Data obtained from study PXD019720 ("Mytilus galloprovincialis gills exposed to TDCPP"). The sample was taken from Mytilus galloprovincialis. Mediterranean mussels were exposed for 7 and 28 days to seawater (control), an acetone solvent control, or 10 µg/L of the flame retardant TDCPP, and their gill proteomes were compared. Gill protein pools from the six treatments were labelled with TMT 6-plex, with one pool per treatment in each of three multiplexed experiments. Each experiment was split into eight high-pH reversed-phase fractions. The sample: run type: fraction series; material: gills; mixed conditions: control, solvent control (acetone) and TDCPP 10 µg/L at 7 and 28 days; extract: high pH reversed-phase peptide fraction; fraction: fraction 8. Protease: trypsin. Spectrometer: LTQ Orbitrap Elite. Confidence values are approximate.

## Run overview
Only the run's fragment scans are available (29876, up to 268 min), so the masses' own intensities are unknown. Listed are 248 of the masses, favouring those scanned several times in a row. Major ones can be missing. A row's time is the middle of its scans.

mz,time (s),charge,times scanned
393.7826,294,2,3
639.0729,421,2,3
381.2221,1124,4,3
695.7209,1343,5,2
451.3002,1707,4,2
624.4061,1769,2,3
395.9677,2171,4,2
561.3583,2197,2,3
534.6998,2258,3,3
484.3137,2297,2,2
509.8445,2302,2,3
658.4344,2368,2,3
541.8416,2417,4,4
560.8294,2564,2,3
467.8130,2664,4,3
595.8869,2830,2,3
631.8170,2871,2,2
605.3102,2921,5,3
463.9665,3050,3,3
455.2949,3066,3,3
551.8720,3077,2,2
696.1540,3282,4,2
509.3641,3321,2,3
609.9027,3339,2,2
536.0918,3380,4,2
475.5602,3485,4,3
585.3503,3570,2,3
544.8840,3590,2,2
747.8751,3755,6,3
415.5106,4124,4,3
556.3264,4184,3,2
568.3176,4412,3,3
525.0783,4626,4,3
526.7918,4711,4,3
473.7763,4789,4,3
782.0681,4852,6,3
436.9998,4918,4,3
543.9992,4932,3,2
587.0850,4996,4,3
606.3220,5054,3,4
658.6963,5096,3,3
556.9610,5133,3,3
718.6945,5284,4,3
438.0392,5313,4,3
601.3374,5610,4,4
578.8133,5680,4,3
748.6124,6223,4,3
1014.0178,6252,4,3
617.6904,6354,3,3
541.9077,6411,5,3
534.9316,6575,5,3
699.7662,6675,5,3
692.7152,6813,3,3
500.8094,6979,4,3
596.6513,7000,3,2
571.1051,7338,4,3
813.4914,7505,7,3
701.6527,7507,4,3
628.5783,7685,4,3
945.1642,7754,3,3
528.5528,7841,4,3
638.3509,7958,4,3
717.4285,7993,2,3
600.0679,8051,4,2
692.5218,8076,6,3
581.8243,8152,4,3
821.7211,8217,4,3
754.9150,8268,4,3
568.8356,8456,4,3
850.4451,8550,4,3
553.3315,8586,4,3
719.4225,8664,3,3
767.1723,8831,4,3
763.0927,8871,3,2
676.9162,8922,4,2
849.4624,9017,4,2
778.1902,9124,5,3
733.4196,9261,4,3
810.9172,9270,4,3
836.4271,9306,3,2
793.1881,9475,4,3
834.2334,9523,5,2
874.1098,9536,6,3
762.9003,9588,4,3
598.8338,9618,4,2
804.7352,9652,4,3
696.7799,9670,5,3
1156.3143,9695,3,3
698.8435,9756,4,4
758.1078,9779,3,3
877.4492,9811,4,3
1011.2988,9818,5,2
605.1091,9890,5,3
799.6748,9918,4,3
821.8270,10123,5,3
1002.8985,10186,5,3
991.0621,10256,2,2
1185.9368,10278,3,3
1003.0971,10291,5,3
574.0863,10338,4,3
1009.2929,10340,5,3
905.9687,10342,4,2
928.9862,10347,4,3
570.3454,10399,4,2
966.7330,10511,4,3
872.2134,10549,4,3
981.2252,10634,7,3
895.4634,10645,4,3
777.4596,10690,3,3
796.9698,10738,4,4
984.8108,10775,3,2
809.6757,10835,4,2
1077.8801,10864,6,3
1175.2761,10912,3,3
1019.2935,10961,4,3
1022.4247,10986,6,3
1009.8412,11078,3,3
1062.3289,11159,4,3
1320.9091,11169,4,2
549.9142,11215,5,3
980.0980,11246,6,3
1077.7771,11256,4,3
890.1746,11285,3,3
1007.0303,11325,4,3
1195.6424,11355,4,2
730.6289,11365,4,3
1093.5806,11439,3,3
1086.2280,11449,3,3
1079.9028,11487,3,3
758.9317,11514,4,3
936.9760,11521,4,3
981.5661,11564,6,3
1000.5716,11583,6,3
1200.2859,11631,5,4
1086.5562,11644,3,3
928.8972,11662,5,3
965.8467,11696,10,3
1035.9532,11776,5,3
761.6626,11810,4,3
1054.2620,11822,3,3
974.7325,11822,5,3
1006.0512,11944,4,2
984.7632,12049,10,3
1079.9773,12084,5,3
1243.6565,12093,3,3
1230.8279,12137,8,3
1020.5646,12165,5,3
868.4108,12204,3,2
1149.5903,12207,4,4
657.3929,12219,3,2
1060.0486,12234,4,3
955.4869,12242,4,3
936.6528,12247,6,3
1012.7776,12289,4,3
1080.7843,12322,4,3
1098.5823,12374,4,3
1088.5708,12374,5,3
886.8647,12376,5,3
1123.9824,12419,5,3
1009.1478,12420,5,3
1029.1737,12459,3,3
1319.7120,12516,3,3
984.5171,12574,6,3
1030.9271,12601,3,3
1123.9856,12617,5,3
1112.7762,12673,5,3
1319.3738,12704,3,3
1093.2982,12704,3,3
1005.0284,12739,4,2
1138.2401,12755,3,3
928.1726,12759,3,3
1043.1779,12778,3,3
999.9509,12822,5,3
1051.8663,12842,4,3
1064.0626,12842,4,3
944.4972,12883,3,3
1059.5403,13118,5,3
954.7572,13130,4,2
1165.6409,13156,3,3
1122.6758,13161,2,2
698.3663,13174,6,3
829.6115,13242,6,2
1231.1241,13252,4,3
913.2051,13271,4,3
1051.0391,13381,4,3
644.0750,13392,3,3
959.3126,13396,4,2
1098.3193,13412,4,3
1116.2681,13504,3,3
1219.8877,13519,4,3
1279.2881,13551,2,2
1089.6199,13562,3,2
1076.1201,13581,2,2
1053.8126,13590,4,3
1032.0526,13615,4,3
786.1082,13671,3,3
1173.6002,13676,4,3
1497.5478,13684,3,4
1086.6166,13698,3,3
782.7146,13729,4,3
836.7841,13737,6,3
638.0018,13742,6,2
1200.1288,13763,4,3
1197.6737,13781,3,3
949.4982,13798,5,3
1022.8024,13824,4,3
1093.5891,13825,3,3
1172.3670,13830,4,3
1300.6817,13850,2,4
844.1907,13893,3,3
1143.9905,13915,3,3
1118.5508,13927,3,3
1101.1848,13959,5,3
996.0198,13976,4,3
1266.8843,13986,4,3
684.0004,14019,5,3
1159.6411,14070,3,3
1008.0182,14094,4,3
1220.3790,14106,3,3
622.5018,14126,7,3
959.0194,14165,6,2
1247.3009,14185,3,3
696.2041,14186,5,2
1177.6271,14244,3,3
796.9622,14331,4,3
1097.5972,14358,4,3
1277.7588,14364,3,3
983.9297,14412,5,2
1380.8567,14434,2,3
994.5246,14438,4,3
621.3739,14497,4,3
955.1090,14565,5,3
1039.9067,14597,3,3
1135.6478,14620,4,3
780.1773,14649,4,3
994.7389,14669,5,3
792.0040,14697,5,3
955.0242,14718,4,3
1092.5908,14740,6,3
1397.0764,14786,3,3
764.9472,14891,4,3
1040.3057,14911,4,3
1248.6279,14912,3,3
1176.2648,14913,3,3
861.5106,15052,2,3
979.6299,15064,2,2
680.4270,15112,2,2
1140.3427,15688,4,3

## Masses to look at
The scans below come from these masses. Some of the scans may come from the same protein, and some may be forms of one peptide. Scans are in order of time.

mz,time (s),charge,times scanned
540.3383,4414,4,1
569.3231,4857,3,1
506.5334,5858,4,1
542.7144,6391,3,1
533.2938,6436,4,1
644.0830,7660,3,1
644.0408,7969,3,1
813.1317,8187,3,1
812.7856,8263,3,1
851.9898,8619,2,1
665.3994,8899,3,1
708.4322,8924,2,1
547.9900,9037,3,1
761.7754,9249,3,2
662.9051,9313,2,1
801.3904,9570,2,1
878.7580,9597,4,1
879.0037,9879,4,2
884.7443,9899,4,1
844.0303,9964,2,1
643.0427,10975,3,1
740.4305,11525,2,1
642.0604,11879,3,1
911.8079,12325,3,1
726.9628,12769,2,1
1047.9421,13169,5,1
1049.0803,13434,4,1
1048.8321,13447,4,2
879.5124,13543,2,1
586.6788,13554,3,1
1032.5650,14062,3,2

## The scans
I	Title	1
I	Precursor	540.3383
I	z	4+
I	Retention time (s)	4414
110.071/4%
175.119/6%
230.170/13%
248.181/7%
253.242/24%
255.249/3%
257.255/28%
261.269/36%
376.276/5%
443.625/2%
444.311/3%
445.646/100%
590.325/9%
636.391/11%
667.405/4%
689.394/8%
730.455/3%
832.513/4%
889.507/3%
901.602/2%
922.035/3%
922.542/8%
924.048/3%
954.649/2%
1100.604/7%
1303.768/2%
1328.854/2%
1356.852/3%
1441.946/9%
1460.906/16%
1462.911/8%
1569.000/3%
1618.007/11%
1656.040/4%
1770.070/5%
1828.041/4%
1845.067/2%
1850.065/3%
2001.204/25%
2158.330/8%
Call: [TMT6plex]-NK[TMT6plex]K[TMT6plex]PNSIVSNITR (prob. 90%)
Assignments: y1 +R 175.12, y5 590.33, y6 +V 689.39, y8 +SI 889.51, y10 +PN 1100.60, b6 1356.85, b8 +IV 1569.00, b9 +S 1656.04, b10 +N 1770.07, a6 1328.85, prec 2158.33, whole tag 230.17

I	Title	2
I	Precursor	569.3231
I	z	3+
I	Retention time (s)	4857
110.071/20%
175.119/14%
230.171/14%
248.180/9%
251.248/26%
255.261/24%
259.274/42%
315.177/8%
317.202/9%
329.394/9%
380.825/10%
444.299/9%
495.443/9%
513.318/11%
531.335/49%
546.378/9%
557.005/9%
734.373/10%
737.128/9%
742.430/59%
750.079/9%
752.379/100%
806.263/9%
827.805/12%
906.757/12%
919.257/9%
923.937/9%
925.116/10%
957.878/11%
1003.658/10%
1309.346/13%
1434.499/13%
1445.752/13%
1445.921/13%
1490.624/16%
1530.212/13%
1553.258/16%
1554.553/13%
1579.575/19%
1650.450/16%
Call: [TMT6plex]-SITPNVLPTQHNR (prob. 85%)
Assignments: y1 +R 175.12, y6 752.38, b1 +[TMT6plex]-S 317.20, b3 +IT 531.34, b5 +PN 742.43, y6-18 734.37, b3-18 513.32, imm(H) 110.07, whole tag 230.17

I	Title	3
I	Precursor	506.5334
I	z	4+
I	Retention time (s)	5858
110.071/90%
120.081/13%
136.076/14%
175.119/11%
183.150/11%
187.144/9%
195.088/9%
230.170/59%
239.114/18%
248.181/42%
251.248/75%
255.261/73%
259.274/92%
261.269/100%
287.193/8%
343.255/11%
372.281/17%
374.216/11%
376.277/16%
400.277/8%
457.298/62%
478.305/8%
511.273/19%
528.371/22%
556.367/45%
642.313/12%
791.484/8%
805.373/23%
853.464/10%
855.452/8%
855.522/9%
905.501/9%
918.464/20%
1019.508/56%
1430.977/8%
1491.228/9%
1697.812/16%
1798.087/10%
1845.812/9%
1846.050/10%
Call: [TMT6plex]-GIGVPLTHTIYMHQAR (prob. 99%)
Assignments: y1 +R 175.12, y3 +QA 374.22, y4 +H 511.27, y5 +M 642.31, y6 +Y 805.37, y7 +I 918.46, y8 +T 1019.51, b1 +[TMT6plex]-G 287.19, b2 +I 400.28, b3 +G 457.30, b4 +V 556.37, a2 372.28, a4 528.37, imm(H) 110.07, imm(Y) 136.08, whole tag 230.17

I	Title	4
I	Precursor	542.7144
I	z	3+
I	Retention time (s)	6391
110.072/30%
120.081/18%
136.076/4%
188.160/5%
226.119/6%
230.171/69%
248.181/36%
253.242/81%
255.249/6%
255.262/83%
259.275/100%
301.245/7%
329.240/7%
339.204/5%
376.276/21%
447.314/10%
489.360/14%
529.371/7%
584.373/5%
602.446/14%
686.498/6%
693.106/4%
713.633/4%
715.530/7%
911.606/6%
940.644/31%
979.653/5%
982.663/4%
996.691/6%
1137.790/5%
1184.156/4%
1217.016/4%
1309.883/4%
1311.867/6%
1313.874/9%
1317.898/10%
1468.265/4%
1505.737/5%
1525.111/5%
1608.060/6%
Call: [TMT6plex]-VK[TMT6plex]PQIIIK[TMT6plex] (prob. 99%)
Assignments: y1 +K[TMT6plex] 376.28, y2 +I 489.36, y3 +I 602.45, y4 +I 715.53, y6 +PQ 940.64, b1 +[TMT6plex]-V 329.24, b2 +K[TMT6plex] 686.50, b4 +PQ 911.61, b6 +II 1137.79, a1 301.25, whole tag 230.17

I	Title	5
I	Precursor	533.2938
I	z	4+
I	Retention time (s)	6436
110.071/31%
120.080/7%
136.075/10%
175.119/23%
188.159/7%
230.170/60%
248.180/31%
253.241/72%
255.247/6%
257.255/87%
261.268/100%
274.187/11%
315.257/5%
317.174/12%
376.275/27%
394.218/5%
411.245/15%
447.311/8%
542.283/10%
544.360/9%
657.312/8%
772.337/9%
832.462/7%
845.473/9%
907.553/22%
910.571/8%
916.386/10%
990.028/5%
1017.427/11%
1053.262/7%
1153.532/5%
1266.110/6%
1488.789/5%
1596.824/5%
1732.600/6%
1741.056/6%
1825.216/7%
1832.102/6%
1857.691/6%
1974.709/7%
Call: [TMT6plex]-K[TMT6plex]NWIITGSDDMHVR (prob. 99%)
Assignments: y1 +R 175.12, y2 +V 274.19, y3 +H 411.25, y4 +M 542.28, y5 +D 657.31, y6 +D 772.34, y8 +GS 916.39, y9 +T 1017.43, y3-17 394.22, imm(H) 110.07, whole tag 230.17

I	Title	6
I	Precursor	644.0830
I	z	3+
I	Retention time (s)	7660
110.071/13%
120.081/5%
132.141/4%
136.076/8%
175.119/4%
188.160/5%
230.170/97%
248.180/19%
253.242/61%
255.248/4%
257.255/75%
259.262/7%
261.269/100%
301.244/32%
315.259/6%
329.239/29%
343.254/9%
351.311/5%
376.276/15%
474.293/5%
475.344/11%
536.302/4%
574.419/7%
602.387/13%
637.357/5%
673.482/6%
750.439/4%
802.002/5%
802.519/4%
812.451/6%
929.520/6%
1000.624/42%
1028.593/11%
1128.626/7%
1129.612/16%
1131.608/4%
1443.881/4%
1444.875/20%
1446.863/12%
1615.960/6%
Call: [TMT6plex]-VPFK[TMT6plex]PTEVVVK[TMT6plex] (prob. 99%)
Assignments: y1 +K[TMT6plex] 376.28, y2 +V 475.34, y3 +V 574.42, y4 +V 673.48, y5 +E 802.52, y7 +PT 1000.62, b1 +[TMT6plex]-V 329.24, a1 301.24, int(PFK[TMT6plex]) 602.39, imm(F) 120.08, whole tag 230.17

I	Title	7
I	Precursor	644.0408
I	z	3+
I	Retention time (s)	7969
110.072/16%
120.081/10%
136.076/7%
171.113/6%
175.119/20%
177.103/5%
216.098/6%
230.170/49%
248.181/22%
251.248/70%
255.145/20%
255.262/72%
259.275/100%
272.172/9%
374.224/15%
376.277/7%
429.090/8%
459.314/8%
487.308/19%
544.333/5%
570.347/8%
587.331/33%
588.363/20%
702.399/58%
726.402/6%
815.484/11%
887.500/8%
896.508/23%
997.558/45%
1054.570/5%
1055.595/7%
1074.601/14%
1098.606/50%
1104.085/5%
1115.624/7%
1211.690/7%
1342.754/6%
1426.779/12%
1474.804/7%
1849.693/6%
Call: [TMT6plex]-GSLTNITTGLRPFAPR (prob. 99%)
Assignments: y1 +R 175.12, y2 +P 272.17, y5 +PFA 587.33, y10 1115.62, y12 +NI 1342.75, b2 +[TMT6plex]-GS 374.22, b3 +L 487.31, b5 +TN 702.40, b6 +I 815.48, b9 +TTG 1074.60, y2-17 255.15, y6-17 726.40, y8-17 896.51, y9-17 997.56, y10-17 1098.61, y11-17 1211.69, y13-17 1426.78, b4-18 570.35, a3 459.31, int(GL) 171.11, int(TN) 216.10, imm(F) 120.08, whole tag 230.17

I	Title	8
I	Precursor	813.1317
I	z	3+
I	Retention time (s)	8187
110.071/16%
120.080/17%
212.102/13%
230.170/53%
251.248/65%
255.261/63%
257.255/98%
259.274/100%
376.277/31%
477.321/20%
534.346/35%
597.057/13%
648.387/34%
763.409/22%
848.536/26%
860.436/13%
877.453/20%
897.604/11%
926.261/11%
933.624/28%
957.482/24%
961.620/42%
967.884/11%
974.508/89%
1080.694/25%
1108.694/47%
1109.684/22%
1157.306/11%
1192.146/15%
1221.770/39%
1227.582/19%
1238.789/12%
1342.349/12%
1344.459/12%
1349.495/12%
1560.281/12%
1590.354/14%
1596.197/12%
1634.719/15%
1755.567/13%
Call: [TMT6plex]-K[TMT6plex]FNLFLQNPNDNGTK[TMT6plex] (prob. 99%)
Assignments: y1 +K[TMT6plex] 376.28, y2 +T 477.32, y3 +G 534.35, y4 +N 648.39, y5 +D 763.41, y6 +N 877.45, y7 +P 974.51, b3 +[TMT6plex]-K[TMT6plex]FN 848.54, b4 +L 961.62, b5 +F 1108.69, b6 +L 1221.77, y6-17 860.44, y7-17 957.48, a4 933.62, a5 1080.69, int(NP) 212.10, imm(F) 120.08, whole tag 230.17

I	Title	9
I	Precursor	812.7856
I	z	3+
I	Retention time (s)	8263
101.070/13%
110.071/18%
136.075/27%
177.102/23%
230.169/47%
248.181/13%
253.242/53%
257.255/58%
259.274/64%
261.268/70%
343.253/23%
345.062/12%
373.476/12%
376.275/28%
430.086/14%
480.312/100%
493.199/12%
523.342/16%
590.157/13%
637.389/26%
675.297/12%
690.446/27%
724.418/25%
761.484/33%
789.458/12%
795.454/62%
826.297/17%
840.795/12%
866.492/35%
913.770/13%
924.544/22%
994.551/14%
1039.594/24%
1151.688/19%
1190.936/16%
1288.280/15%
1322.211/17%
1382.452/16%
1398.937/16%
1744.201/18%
Call: [TMT6plex]-IHPLAYNLQYQAASNFK[TMT6plex] (prob. 99%)
Assignments: y1 +K[TMT6plex] 376.28, y2 +F 523.34, y3 +N 637.39, y4 +S 724.42, y5 +A 795.45, y6 +A 866.49, y7 +Q 994.55, b1 +[TMT6plex]-I 343.25, b2 +H 480.31, b4 +PL 690.45, b5 +A 761.48, b6 +Y 924.54, imm(Q) 101.07, imm(H) 110.07, imm(Y) 136.08, whole tag 230.17

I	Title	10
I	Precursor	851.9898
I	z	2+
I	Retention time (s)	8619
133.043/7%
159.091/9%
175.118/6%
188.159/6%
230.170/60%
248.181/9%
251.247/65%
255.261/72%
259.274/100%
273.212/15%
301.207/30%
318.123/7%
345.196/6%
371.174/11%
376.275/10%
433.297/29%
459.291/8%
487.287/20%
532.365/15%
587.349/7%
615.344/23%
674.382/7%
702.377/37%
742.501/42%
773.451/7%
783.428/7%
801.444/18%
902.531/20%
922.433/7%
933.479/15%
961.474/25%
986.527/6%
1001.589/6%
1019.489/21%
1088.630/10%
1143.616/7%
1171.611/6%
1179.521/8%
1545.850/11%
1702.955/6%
Call: [TMT6plex]-AWQSVC[Carbamidomethyl]PLVGK[TMT6plex] (prob. 99%)
Assignments: y1 +K[TMT6plex] 376.28, y2 +G 433.30, y3 +V 532.37, y5 +PL 742.50, y6 +C[Carbamidomethyl] 902.53, y8 +SV 1088.63, b1 +[TMT6plex]-A 301.21, b2 +W 487.29, b3 +Q 615.34, b4 +S 702.38, b5 +V 801.44, b6 +C[Carbamidomethyl] 961.47, b8 +PL 1171.61, b5-18 783.43, a1 273.21, a2 459.29, a3 587.35, a4 674.38, a5 773.45, a6 933.48, a8 1143.62, int(C[Carbamidomethyl]PL) 371.17, imm(C(cam)) 133.04, imm(W) 159.09, whole tag 230.17

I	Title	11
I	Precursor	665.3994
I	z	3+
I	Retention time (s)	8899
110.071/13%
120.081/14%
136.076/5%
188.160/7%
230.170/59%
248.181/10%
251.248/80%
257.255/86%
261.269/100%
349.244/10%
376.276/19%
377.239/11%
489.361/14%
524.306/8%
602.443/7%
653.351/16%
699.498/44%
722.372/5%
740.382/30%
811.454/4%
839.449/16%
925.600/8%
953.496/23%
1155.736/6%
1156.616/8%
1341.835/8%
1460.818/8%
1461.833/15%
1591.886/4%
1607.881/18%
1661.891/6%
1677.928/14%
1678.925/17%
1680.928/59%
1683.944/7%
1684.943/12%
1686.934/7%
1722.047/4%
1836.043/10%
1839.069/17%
Call: [TMT6plex]-FFESVNVSRPLLK[TMT6plex] (prob. 99%)
Assignments: y1 +K[TMT6plex] 376.28, y2 +L 489.36, y3 +L 602.44, y4 +P 699.50, y8 1155.74, y10 +SV 1341.84, b1 +[TMT6plex]-F 377.24, b2 +F 524.31, b3 +E 653.35, b4 +S 740.38, b5 +V 839.45, b6 +N 953.50, y6-17 925.60, b4-18 722.37, a1 349.24, a5 811.45, imm(F) 120.08, whole tag 230.17

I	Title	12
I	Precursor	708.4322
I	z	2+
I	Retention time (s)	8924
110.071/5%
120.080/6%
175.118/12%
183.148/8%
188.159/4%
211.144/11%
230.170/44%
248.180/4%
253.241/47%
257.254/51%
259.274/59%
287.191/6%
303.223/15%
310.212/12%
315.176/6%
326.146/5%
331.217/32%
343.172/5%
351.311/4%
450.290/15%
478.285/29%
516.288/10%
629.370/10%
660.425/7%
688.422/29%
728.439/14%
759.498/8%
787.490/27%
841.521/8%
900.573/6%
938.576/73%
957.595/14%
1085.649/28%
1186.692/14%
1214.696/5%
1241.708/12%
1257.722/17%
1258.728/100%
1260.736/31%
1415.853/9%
Call: [TMT6plex]-TFPIVIGVQGR (prob. 99%)
Assignments: y1 +R 175.12, y5 516.29, y6 +I 629.37, y7 +V 728.44, y8 +I 841.52, y9 +P 938.58, y10 +F 1085.65, b1 +[TMT6plex]-T 331.22, b2 +F 478.29, b4 +PI 688.42, b5 +V 787.49, b6 +I 900.57, b7 +G 957.60, y3-17 343.17, a1 303.22, a2 450.29, a4 660.43, a5 759.50, prec 1415.85, int(PI-28) 183.15, int(PI) 211.14, int(PIV) 310.21, imm(F) 120.08, whole tag 230.17

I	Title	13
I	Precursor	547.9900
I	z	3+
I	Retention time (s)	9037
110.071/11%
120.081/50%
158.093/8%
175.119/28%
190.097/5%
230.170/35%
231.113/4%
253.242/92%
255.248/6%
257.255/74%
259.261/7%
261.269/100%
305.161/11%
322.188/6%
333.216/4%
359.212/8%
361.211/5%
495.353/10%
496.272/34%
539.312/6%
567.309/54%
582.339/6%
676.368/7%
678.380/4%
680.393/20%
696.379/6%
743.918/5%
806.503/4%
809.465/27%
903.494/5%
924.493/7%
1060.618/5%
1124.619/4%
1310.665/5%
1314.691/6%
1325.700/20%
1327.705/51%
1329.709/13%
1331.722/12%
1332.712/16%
Call: [TMT6plex]-MK[TMT6plex]DLNFIFR (prob. 99%)
Assignments: y1 +R 175.12, y2 +F 322.19, y4 +FI 582.34, y5 +N 696.38, y6 +L 809.47, y7 +D 924.49, b1 +[TMT6plex]-M 361.21, b5 1060.62, y1-17 158.09, y2-17 305.16, a1 333.22, imm(F) 120.08, whole tag 230.17

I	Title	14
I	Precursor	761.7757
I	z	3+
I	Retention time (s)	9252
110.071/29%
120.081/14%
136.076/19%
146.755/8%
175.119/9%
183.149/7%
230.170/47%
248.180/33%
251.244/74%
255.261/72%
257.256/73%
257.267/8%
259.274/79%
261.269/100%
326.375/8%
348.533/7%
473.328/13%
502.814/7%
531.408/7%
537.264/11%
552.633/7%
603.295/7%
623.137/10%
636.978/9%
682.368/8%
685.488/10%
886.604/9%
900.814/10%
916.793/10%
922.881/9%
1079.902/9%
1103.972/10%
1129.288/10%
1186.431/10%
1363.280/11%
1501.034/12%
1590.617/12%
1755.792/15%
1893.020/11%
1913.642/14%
Call: no peptide assigned

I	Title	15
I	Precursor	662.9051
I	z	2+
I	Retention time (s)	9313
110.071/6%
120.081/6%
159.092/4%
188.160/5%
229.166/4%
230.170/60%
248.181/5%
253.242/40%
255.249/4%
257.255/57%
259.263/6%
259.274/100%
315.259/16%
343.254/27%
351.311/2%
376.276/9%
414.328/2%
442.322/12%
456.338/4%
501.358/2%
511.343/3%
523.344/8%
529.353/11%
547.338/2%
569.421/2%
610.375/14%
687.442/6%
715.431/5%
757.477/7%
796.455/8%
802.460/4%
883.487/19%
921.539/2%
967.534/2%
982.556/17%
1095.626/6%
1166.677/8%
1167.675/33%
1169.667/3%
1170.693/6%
Call: [TMT6plex]-IVSWSFK[TMT6plex] (prob. 99%)
Assignments: y1 +K[TMT6plex] 376.28, y2 +F 523.34, y3 +S 610.38, y4 +W 796.46, y5 +S 883.49, y6 +V 982.56, b1 +[TMT6plex]-I 343.25, b2 +V 442.32, b3 +S 529.35, b4 +W 715.43, b5 +S 802.46, b3-18 511.34, a1 315.26, a2 414.33, a3 501.36, a4 687.44, imm(F) 120.08, imm(W) 159.09, whole tag 230.17

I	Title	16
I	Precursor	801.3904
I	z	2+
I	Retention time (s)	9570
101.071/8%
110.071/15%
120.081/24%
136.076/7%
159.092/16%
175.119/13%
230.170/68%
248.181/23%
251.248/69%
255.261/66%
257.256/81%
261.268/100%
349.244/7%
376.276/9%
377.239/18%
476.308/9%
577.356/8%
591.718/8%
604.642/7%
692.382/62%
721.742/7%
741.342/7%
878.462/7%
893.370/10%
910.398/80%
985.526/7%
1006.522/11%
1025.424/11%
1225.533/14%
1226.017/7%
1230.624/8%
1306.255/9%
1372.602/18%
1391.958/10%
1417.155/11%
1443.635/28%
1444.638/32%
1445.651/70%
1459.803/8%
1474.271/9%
Call: [TMT6plex]-FVTDWQNC[Carbamidomethyl]FR (prob. 99%)
Assignments: y1 +R 175.12, y6 910.40, y7 +D 1025.42, y9 +VT 1225.53, b1 +[TMT6plex]-F 377.24, b2 +V 476.31, b3 +T 577.36, b4 +D 692.38, b5 +W 878.46, b6 +Q 1006.52, y6-17 893.37, a1 349.24, imm(Q) 101.07, imm(F) 120.08, imm(W) 159.09, whole tag 230.17

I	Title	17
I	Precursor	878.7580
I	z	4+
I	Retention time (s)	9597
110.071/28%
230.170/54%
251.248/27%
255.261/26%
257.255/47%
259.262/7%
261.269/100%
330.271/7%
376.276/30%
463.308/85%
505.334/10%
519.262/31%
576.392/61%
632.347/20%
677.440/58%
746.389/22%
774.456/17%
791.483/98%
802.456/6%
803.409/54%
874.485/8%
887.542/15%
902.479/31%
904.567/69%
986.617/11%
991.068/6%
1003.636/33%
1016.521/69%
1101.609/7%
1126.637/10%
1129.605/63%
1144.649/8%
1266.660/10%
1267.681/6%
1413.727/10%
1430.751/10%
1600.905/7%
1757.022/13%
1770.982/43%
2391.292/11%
Call: [TMT6plex]-SSDINGVNLHFK[TMT6plex]PIGPSSTVVLNTLSK[TMT6plex] (prob. 99%)
Assignments: y1 +K[TMT6plex] 376.28, y2 +S 463.31, y3 +L 576.39, y4 +T 677.44, y5 +N 791.48, y6 +L 904.57, y7 +V 1003.64, b3 +[TMT6plex]-SSD 519.26, b4 +I 632.35, b5 +N 746.39, b6 +G 803.41, b7 +V 902.48, b8 +N 1016.52, b9 +L 1129.61, b10 +H 1266.66, b11 +F 1413.73, b12 +K[TMT6plex] 1770.98, b14^2+ +PI 991.07, y5-17 774.46, y6-17 887.54, y7-17 986.62, a7 874.49, a9 1101.61, int(FK[TMT6plex]) 505.33, imm(H) 110.07, whole tag 230.17

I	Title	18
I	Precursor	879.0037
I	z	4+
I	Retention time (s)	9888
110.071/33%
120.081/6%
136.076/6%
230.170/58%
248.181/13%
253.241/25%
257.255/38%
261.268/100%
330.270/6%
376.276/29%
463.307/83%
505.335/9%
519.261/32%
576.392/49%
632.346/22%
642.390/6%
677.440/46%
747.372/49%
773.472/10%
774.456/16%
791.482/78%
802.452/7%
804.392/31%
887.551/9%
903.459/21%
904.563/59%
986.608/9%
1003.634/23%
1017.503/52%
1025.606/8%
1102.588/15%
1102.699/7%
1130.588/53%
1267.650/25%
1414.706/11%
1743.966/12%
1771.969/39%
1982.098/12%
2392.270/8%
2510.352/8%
Compared with scan 17, this peptide measures about 0.98 Da heavier. Recurring here: that scan's b4, y1, y2, y3, y4, y5, y6 and y7. Shifted by that mass: that scan's b5 to 747.37, b6 to 804.39, b7 to 903.46, b8 to 1017.50, b9 to 1130.59.
Call: [TMT6plex]-SSDIN[Deamidated]GVNLHFK[TMT6plex]PIGPSSTVVLNTLSK[TMT6plex] (prob. 99%)
Assignments: y1 +K[TMT6plex] 376.28, y2 +S 463.31, y3 +L 576.39, y4 +T 677.44, y5 +N 791.48, y6 +L 904.56, y7 +V 1003.63, y8 +V 1102.70, b3 +[TMT6plex]-SSD 519.26, b4 +I 632.35, b5 +N[Deamidated] 747.37, b6 +G 804.39, b7 +V 903.46, b8 +N 1017.50, b9 +L 1130.59, b10 +H 1267.65, b11 +F 1414.71, b12 +K[TMT6plex] 1771.97, b14 +PI 1982.10, b20 2510.35, y5-18 773.47, y5-17 774.46, y7-17 986.61, a9 1102.59, a12 1743.97, int(FK[TMT6plex]) 505.34, int(HFK[TMT6plex]) 642.39, imm(H) 110.07, imm(F) 120.08, whole tag 230.17

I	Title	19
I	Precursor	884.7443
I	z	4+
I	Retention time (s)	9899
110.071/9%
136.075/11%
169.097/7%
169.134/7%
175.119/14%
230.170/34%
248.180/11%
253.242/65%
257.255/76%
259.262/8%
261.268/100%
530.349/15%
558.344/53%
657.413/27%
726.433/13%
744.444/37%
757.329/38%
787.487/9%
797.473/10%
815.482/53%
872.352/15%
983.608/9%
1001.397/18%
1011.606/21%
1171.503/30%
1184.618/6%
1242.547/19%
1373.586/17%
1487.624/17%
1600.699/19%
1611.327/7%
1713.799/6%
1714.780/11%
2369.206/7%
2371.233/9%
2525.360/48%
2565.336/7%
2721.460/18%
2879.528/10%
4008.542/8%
Call: [TMT6plex]-GTGIVSAPVPK[TMT6plex]K[TMT6plex]LLNMAGIEDC[Carbamidomethyl]YTSAR (prob. 99%)
Assignments: y1 +R 175.12, y6 757.33, y7 +D 872.35, y8 +E 1001.40, y10 +GI 1171.50, y11 +A 1242.55, y12 +M 1373.59, y13 +N 1487.62, y14 +L 1600.70, y15 +L 1713.80, y18 +PK[TMT6plex]K[TMT6plex] 2525.36, y20 +PV 2721.46, y22 +SA 2879.53, b4 558.34, b5 +V 657.41, b6 +S 744.44, b7 +A 815.48, b9 +PV 1011.61, b6-18 726.43, b7-18 797.47, a4 530.35, a7 787.49, a9 983.61, int(AP) 169.10, imm(Y) 136.08, whole tag 230.17

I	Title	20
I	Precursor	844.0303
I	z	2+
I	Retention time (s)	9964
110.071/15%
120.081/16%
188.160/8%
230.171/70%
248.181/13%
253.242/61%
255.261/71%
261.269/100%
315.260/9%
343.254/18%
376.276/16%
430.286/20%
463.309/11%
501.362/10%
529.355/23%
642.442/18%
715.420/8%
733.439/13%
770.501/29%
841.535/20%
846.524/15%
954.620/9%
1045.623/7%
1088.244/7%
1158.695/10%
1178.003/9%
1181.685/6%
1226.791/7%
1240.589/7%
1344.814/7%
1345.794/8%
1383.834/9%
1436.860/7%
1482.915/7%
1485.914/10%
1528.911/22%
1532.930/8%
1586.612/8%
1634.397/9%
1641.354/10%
Call: [TMT6plex]-ISVLQAIGNVSK[TMT6plex] (prob. 99%)
Assignments: y1 +K[TMT6plex] 376.28, y2 +S 463.31, y5 +GNV 733.44, y6 +I 846.52, y8 +QA 1045.62, y9 +L 1158.70, y11 +SV 1344.81, b1 +[TMT6plex]-I 343.25, b2 +S 430.29, b3 +V 529.36, b4 +L 642.44, b5 +Q 770.50, b6 +A 841.54, b7 +I 954.62, a1 315.26, a3 501.36, whole tag 230.17

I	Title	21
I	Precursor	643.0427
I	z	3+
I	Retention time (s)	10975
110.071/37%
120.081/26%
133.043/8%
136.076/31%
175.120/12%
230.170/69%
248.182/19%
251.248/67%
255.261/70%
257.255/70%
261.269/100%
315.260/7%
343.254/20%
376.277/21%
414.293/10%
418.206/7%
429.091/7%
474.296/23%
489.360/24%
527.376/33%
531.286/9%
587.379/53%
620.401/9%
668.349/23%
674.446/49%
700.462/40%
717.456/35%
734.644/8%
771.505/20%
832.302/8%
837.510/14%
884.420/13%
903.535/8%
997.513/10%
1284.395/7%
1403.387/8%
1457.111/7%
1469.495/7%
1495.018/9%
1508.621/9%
Call: [TMT6plex]-IALFYANSTPMLK[TMT6plex] (prob. 99%)
Assignments: y1 +K[TMT6plex] 376.28, y2 +L 489.36, y3 +M 620.40, y4 +P 717.46, b1 +[TMT6plex]-I 343.25, b2 +A 414.29, b3 +L 527.38, b4 +F 674.45, b5 +Y 837.51, a1 315.26, imm(F) 120.08, imm(Y) 136.08, whole tag 230.17

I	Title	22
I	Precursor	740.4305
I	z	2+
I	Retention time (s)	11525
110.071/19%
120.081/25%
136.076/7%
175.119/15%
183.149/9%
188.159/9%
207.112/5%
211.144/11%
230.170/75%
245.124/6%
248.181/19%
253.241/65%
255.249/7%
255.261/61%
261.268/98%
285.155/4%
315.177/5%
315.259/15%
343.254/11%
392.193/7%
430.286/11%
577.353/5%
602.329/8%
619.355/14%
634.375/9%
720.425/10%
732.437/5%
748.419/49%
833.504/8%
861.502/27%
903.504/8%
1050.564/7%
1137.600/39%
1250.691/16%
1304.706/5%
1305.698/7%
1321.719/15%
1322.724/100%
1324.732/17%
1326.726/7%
Call: [TMT6plex]-LSFGNLPLFSR (prob. 99%)
Assignments: y1 +R 175.12, y5 619.36, y6 +L 732.44, y8 +GN 903.50, y9 +F 1050.56, y10 +S 1137.60, b1 +[TMT6plex]-L 343.25, b2 +S 430.29, b3 +F 577.35, b4 +G 634.38, b5 +N 748.42, b6 +L 861.50, y2-17 245.12, y3-17 392.19, y5-17 602.33, a1 315.26, a5 720.43, a6 833.50, int(GNL) 285.16, imm(F) 120.08, whole tag 230.17

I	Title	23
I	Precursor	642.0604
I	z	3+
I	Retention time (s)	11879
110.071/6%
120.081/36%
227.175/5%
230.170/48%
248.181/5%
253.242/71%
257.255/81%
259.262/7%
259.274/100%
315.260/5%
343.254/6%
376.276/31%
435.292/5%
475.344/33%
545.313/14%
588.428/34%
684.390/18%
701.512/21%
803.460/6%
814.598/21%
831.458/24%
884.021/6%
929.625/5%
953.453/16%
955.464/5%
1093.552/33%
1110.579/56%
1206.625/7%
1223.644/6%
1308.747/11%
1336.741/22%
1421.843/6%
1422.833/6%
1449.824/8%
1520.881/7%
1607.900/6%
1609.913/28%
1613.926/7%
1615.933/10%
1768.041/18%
Call: [TMT6plex]-LSDRFFDILLVK[TMT6plex] (prob. 99%)
Assignments: y1 +K[TMT6plex] 376.28, y2 +V 475.34, y3 +L 588.43, y4 +L 701.51, y5 +I 814.60, y6 +D 929.63, b1 +[TMT6plex]-L 343.25, b3 +SD 545.31, b7 1110.58, b9 +IL 1336.74, b10 +L 1449.82, b4-17 684.39, b5-17 831.46, b7-17 1093.55, b8-17 1206.63, a1 315.26, a9 1308.75, a10 1421.84, int(IL) 227.18, imm(F) 120.08, whole tag 230.17

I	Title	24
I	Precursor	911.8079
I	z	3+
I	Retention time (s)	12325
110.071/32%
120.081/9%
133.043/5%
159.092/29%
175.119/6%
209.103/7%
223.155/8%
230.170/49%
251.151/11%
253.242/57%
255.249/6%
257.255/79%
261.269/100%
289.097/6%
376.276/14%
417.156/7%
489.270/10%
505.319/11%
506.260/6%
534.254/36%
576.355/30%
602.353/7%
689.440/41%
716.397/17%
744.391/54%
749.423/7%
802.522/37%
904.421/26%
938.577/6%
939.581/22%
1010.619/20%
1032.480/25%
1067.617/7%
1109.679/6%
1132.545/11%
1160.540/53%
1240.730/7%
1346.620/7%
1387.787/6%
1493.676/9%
Call: [TMT6plex]-GSC[Carbamidomethyl]PIC[Carbamidomethyl]QQWFMVAHLLAEK[TMT6plex] (prob. 99%)
Assignments: y1 +K[TMT6plex] 376.28, y2 +E 505.32, y3 +A 576.36, y4 +L 689.44, y5 +L 802.52, y6 +H 939.58, y7 +A 1010.62, y8 +V 1109.68, y9 +M 1240.73, y10 +F 1387.79, b3 +[TMT6plex]-GSC[Carbamidomethyl] 534.25, b5 +PI 744.39, b6 +C[Carbamidomethyl] 904.42, b7 +Q 1032.48, b8 +Q 1160.54, b9 +W 1346.62, b10 +F 1493.68, a3 506.26, a5 716.40, a8 1132.55, int(AH) 209.10, int(HL-28) 223.16, int(HL) 251.15, int(C[Carbamidomethyl]Q) 289.10, int(C[Carbamidomethyl]QQ) 417.16, imm(H) 110.07, imm(F) 120.08, imm(C(cam)) 133.04, imm(W) 159.09, whole tag 230.17

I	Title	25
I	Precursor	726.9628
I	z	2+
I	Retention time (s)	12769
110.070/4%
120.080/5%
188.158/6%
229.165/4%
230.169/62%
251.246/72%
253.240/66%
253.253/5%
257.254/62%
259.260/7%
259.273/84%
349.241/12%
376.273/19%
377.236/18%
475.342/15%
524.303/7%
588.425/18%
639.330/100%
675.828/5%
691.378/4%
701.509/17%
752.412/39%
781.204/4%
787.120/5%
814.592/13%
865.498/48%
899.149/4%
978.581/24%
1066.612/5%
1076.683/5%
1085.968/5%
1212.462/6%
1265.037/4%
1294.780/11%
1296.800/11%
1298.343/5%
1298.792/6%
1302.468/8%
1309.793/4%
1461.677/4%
Compared with scan 23, this peptide measures about 471.25 Da lighter. Shared peaks include that scan's y1, y2, y3, y4 and y5. Moved by the same mass: scan 23's b7 to 639.33 (b3 here), b9 to 865.50 (b5 here), b10 to 978.58 (b6 here).
Call: [TMT6plex]-FFDILLVK[TMT6plex] (prob. 99%)
Assignments: y1 +K[TMT6plex] 376.27, y2 +V 475.34, y3 +L 588.43, y4 +L 701.51, y5 +I 814.59, y7 +FD 1076.68, b1 +[TMT6plex]-F 377.24, b2 +F 524.30, b3 +D 639.33, b4 +I 752.41, b5 +L 865.50, b6 +L 978.58, a1 349.24, imm(F) 120.08, whole tag 230.17

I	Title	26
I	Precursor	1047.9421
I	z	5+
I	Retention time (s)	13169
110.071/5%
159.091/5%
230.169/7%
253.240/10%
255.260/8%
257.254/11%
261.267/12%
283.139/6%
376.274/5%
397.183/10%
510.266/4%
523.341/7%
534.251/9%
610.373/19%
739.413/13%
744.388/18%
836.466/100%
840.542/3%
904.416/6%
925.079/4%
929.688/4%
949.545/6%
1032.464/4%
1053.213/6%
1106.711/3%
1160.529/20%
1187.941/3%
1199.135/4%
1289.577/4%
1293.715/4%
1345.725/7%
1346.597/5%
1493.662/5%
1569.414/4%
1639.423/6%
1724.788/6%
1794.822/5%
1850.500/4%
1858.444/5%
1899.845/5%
Against scan 24, this peptide measures about 2502.27 Da heavier. The peaks in common include scan 24's b3, b5, b6, b7, b8, b9, b10 and y1.
Call: [TMT6plex]-GSC[Carbamidomethyl]PIC[Carbamidomethyl]QQWFMVAHLLAEK[TMT6plex]SDVHFQVYTVPANNLPESFK[TMT6plex] (prob. 90%)
Assignments: y1 +K[TMT6plex] 376.27, y2 +F 523.34, y3 +S 610.37, y4 +E 739.41, y5 +P 836.47, y6 +L 949.55, y10 1345.73, b3 +[TMT6plex]-GSC[Carbamidomethyl] 534.25, b5 +PI 744.39, b6 +C[Carbamidomethyl] 904.42, b7 +Q 1032.46, b8 +Q 1160.53, b9 +W 1346.60, b10 +F 1493.66, b13 +MVA 1794.82, int(PAN) 283.14, int(PANN) 397.18, int(PANNL) 510.27, imm(H) 110.07, imm(W) 159.09, whole tag 230.17

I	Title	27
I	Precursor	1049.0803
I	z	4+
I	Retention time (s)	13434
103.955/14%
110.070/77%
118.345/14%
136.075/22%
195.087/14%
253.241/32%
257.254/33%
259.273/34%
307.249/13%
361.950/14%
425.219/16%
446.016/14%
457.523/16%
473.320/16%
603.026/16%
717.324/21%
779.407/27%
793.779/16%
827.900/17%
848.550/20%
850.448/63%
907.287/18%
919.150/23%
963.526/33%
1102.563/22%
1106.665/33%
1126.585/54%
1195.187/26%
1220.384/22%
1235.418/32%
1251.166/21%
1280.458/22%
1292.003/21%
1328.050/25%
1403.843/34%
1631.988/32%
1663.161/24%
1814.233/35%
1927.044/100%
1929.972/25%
Call: [TMT6plex]-SSVFEALYHGVPMITVPIDFDQISNAAVIK[TMT6plex]DK[TMT6plex] picked at isotope +1 (prob. 60%)
Assignments: y3 +K[TMT6plex]DK[TMT6plex] 848.55, y9 1403.84, b5 779.41, b6 +A 850.45, b7 +L 963.53, b8 +Y 1126.59, imm(H) 110.07, imm(Y) 136.08

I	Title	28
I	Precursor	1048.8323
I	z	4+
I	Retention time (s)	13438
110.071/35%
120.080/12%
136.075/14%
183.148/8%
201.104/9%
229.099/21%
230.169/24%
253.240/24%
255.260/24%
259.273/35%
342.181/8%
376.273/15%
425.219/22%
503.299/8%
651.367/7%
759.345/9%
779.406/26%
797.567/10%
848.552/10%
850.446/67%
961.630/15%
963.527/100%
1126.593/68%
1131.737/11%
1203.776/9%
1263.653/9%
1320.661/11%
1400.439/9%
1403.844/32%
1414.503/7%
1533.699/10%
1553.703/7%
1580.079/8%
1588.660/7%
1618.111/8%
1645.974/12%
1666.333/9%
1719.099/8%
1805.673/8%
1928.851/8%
Call: [TMT6plex]-SSVFEALYHGVPMITVPIDFDQISNAAVIK[TMT6plex]DK[TMT6plex] (prob. 90%)
Assignments: y1 +K[TMT6plex] 376.27, y3 +K[TMT6plex]D 848.55, y4 +I 961.63, y6 +AV 1131.74, y9 +SNA 1403.84, b3 +[TMT6plex]-SSV 503.30, b5 +FE 779.41, b6 +A 850.45, b7 +L 963.53, b8 +Y 1126.59, b9 +H 1263.65, b10 +G 1320.66, int(PM-28) 201.10, int(PM) 229.10, int(PMI) 342.18, imm(H) 110.07, imm(F) 120.08, imm(Y) 136.08, whole tag 230.17

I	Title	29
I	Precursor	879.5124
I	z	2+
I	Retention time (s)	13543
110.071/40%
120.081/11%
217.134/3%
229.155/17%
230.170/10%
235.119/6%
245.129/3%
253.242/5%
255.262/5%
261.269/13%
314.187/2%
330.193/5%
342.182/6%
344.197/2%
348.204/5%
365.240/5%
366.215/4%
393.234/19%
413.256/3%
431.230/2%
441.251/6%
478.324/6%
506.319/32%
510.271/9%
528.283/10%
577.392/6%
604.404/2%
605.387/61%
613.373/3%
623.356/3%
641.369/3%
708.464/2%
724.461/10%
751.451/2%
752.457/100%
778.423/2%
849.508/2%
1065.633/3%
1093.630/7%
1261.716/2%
Call: [TMT6plex]-YIVFPPFVSIHPL (prob. 99%)
Assignments: y2 +PL 229.16, y3 +H 366.22, b1 +[TMT6plex]-Y 393.23, b2 +I 506.32, b3 +V 605.39, b4 +F 752.46, b5 +P 849.51, b7 +PF 1093.63, y3-18 348.20, b9-18 1261.72, a1 365.24, a2 478.32, a3 577.39, a4 724.46, a7 1065.63, int(FP-28) 217.13, int(HP) 235.12, int(FP) 245.13, int(FPP) 342.18, int(VFP) 344.20, int(PFVS) 431.23, int(VFPP) 441.25, int(PPFVS) 528.28, int(PPFVSI) 641.37, imm(H) 110.07, imm(F) 120.08, whole tag 230.17

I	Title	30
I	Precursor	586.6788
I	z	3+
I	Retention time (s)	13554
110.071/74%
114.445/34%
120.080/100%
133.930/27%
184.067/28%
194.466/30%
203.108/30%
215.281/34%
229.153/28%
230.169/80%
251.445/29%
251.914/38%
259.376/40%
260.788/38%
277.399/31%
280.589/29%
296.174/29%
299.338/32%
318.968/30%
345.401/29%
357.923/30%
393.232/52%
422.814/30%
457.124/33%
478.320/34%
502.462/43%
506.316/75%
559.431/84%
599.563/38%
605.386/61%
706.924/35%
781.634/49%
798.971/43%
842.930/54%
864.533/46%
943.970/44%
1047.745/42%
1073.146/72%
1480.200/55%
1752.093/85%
The same neutral mass as scan 29, in a different charge state and at about the same time. The peaks in common include that scan's b1, b2, b3 and y2.
Call: [TMT6plex]-YIVFPPFVSIHPL (prob. 90%)
Assignments: y2 +PL 229.15, b1 +[TMT6plex]-Y 393.23, b2 +I 506.32, b3 +V 605.39, a2 478.32, imm(H) 110.07, imm(F) 120.08, whole tag 230.17

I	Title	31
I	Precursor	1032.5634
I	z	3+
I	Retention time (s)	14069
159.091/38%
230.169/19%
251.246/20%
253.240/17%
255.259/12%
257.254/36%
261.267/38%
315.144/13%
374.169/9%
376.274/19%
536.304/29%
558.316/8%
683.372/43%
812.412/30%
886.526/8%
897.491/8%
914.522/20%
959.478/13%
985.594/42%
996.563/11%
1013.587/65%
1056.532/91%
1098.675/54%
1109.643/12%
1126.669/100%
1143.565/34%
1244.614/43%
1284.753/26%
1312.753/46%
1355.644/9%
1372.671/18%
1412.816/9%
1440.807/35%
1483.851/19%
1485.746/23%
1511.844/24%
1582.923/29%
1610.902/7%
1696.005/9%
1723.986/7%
Call: [TMT6plex]-GRDVVSAVIWQAVLQTSPFEFC[Carbamidomethyl]K[TMT6plex] (prob. 99%)
Assignments: y1 +K[TMT6plex] 376.27, y2 +C[Carbamidomethyl] 536.30, y3 +F 683.37, y4 +E 812.41, y5 +F 959.48, y6 +P 1056.53, y7 +S 1143.57, y8 +T 1244.61, y9 +Q 1372.67, y10 +L 1485.75, b3 +[TMT6plex]-GRD 558.32, b7 914.52, b8 +V 1013.59, b9 +I 1126.67, b10 +W 1312.75, b11 +Q 1440.81, b12 +A 1511.84, b13 +V 1610.90, b14 +L 1723.99, y9-17 1355.64, b7-17 897.49, b8-17 996.56, b9-17 1109.64, a7 886.53, a8 985.59, a9 1098.68, a10 1284.75, a11 1412.82, a12 1483.85, a13 1582.92, a14 1696.01, int(WQ) 315.14, int(PFE) 374.17, imm(W) 159.09, whole tag 230.17

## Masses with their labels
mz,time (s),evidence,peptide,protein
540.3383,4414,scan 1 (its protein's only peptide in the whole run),[TMT6plex]-NK[TMT6plex]K[TMT6plex]PNSIVSNITR,Dimethylargininase (A0A8B6D255) (rests on one peptide)
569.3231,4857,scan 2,[TMT6plex]-SITPNVLPTQHNR,CAP-Gly domain-containing protein (A0A8B6E8G8)
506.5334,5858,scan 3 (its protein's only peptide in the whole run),[TMT6plex]-GIGVPLTHTIYMHQAR,"UDP-glucose:O-linked fucose beta-1,3-glucosyltransferase (A0A8B6DYY8) (rests on one peptide)"
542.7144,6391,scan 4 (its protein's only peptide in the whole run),[TMT6plex]-VK[TMT6plex]PQIIIK[TMT6plex],Enhancer of mRNA-decapping protein 4 (A0A8B6DVG0) (rests on one peptide)
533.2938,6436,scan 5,[TMT6plex]-K[TMT6plex]NWIITGSDDMHVR,Beta'-coat protein (A0A8B6CNW7)
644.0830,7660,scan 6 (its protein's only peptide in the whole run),[TMT6plex]-VPFK[TMT6plex]PTEVVVK[TMT6plex],Cep192-like domain-containing protein (A0A8B6GGQ2) (rests on one peptide)
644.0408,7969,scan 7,[TMT6plex]-GSLTNITTGLRPFAPR,CAP-Gly domain-containing protein (A0A8B6E8G8)
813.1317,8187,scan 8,[TMT6plex]-K[TMT6plex]FNLFLQNPNDNGTK[TMT6plex],CLIC N-terminal domain-containing protein (A0A8B6C045)
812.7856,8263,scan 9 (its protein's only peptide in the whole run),[TMT6plex]-IHPLAYNLQYQAASNFK[TMT6plex],Casein kinase II subunit beta (A0A8B6CCL6) (rests on one peptide)
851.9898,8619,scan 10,[TMT6plex]-AWQSVC[Carbamidomethyl]PLVGK[TMT6plex],CYRIA/CYRIB Rac1 binding domain-containing protein (A0A8B6FTK4)
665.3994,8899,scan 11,[TMT6plex]-FFESVNVSRPLLK[TMT6plex],CLIC N-terminal domain-containing protein (A0A8B6C045)
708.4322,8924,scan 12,[TMT6plex]-TFPIVIGVQGR,CLIC N-terminal domain-containing protein (A0A8B6C045)
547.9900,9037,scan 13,[TMT6plex]-MK[TMT6plex]DLNFIFR,UDP-glucuronosyltransferase (A0A8B6BL29)
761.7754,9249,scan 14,no label,-
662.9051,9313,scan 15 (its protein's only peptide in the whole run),[TMT6plex]-IVSWSFK[TMT6plex],Uncharacterized protein (A0A8B6H3J5) (rests on one peptide)
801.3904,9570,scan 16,[TMT6plex]-FVTDWQNC[Carbamidomethyl]FR,EF-hand domain-containing protein (A0A8B6C1I8)
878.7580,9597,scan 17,[TMT6plex]-SSDINGVNLHFK[TMT6plex]PIGPSSTVVLNTLSK[TMT6plex],Galectin (A0A8B6G7F6)
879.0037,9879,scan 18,[TMT6plex]-SSDIN[Deamidated]GVNLHFK[TMT6plex]PIGPSSTVVLNTLSK[TMT6plex],Galectin (A0A8B6G7F6)
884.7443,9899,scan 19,[TMT6plex]-GTGIVSAPVPK[TMT6plex]K[TMT6plex]LLNMAGIEDC[Carbamidomethyl]YTSAR,Small ribosomal subunit protein uS5 (A0A8B6HN22)
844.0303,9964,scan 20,[TMT6plex]-ISVLQAIGNVSK[TMT6plex],Stalled ribosome sensor GCN1-like N-terminal domain-containing protein (A0A8B6DES8)
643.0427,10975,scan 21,[TMT6plex]-IALFYANSTPMLK[TMT6plex],CYRIA/CYRIB Rac1 binding domain-containing protein (A0A8B6FTK4)
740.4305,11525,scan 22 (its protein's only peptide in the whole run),[TMT6plex]-LSFGNLPLFSR,MSP domain-containing protein (A0A8B6GKV7) (rests on one peptide)
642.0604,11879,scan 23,[TMT6plex]-LSDRFFDILLVK[TMT6plex],EF-hand domain-containing protein (A0A8B6C1I8)
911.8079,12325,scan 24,[TMT6plex]-GSC[Carbamidomethyl]PIC[Carbamidomethyl]QQWFMVAHLLAEK[TMT6plex],CLIC N-terminal domain-containing protein (A0A8B6C045)
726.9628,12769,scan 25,[TMT6plex]-FFDILLVK[TMT6plex],EF-hand domain-containing protein (A0A8B6C1I8)
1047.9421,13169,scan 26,[TMT6plex]-GSC[Carbamidomethyl]PIC[Carbamidomethyl]QQWFMVAHLLAEK[TMT6plex]SDVHFQVYTVPANNLPESFK[TMT6plex],CLIC N-terminal domain-containing protein (A0A8B6C045)
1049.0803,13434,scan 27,[TMT6plex]-SSVFEALYHGVPMITVPIDFDQISNAAVIK[TMT6plex]DK[TMT6plex] picked at isotope +1 (uncertain),"UDP-glucuronosyltransferase (A0A8B6BL29), if the peptide is right"
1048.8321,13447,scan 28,[TMT6plex]-SSVFEALYHGVPMITVPIDFDQISNAAVIK[TMT6plex]DK[TMT6plex],UDP-glucuronosyltransferase (A0A8B6BL29)
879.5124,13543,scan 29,[TMT6plex]-YIVFPPFVSIHPL,Galectin (A0A8B6G7F6)
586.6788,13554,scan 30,[TMT6plex]-YIVFPPFVSIHPL,Galectin (A0A8B6G7F6)
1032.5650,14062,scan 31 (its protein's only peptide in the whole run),[TMT6plex]-GRDVVSAVIWQAVLQTSPFEFC[Carbamidomethyl]K[TMT6plex],Uncharacterized protein (A0A8B6EEE8) (rests on one peptide)

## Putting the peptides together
- Scans 2 and 7: 2 peptides of CAP-Gly domain-containing protein (MGAL_10B088758, A0A8B6E8G8). These scans cover residues 1575-1587 and 1592-1607 of its 1690 residues.
- Scans 8, 11, 12, 24 and 26: 5 peptides of CLIC N-terminal domain-containing protein (MGAL_10B092320A, A0A8B6C045). These scans cover residues 33-71, 78-88, 109-121 and 140-154 of its 278 residues.
- Scans 10 and 21: 2 peptides of CYRIA/CYRIB Rac1 binding domain-containing protein (MGAL_10B050588, A0A8B6FTK4). These scans cover residues 80-90 and 188-200 of its 327 residues.
- Scans 13 and 28: 2 peptides of UDP-glucuronosyltransferase (MGAL_10B065556, A0A8B6BL29). These scans cover residues 317-325 and 363-394 of its 514 residues. Scan 27 may belong here too.
- Scans 16, 23 and 25: 3 peptides of EF-hand domain-containing protein (MGAL_10B069027, A0A8B6C1I8). These scans cover residues 69-78 and 104-115 of its 170 residues.
- Scans 17, 18, 29 and 30: 2 peptides of Galectin (MGAL_10B009328, A0A8B6G7F6). These scans cover residues 67-93 and 152-164 of its 164 residues.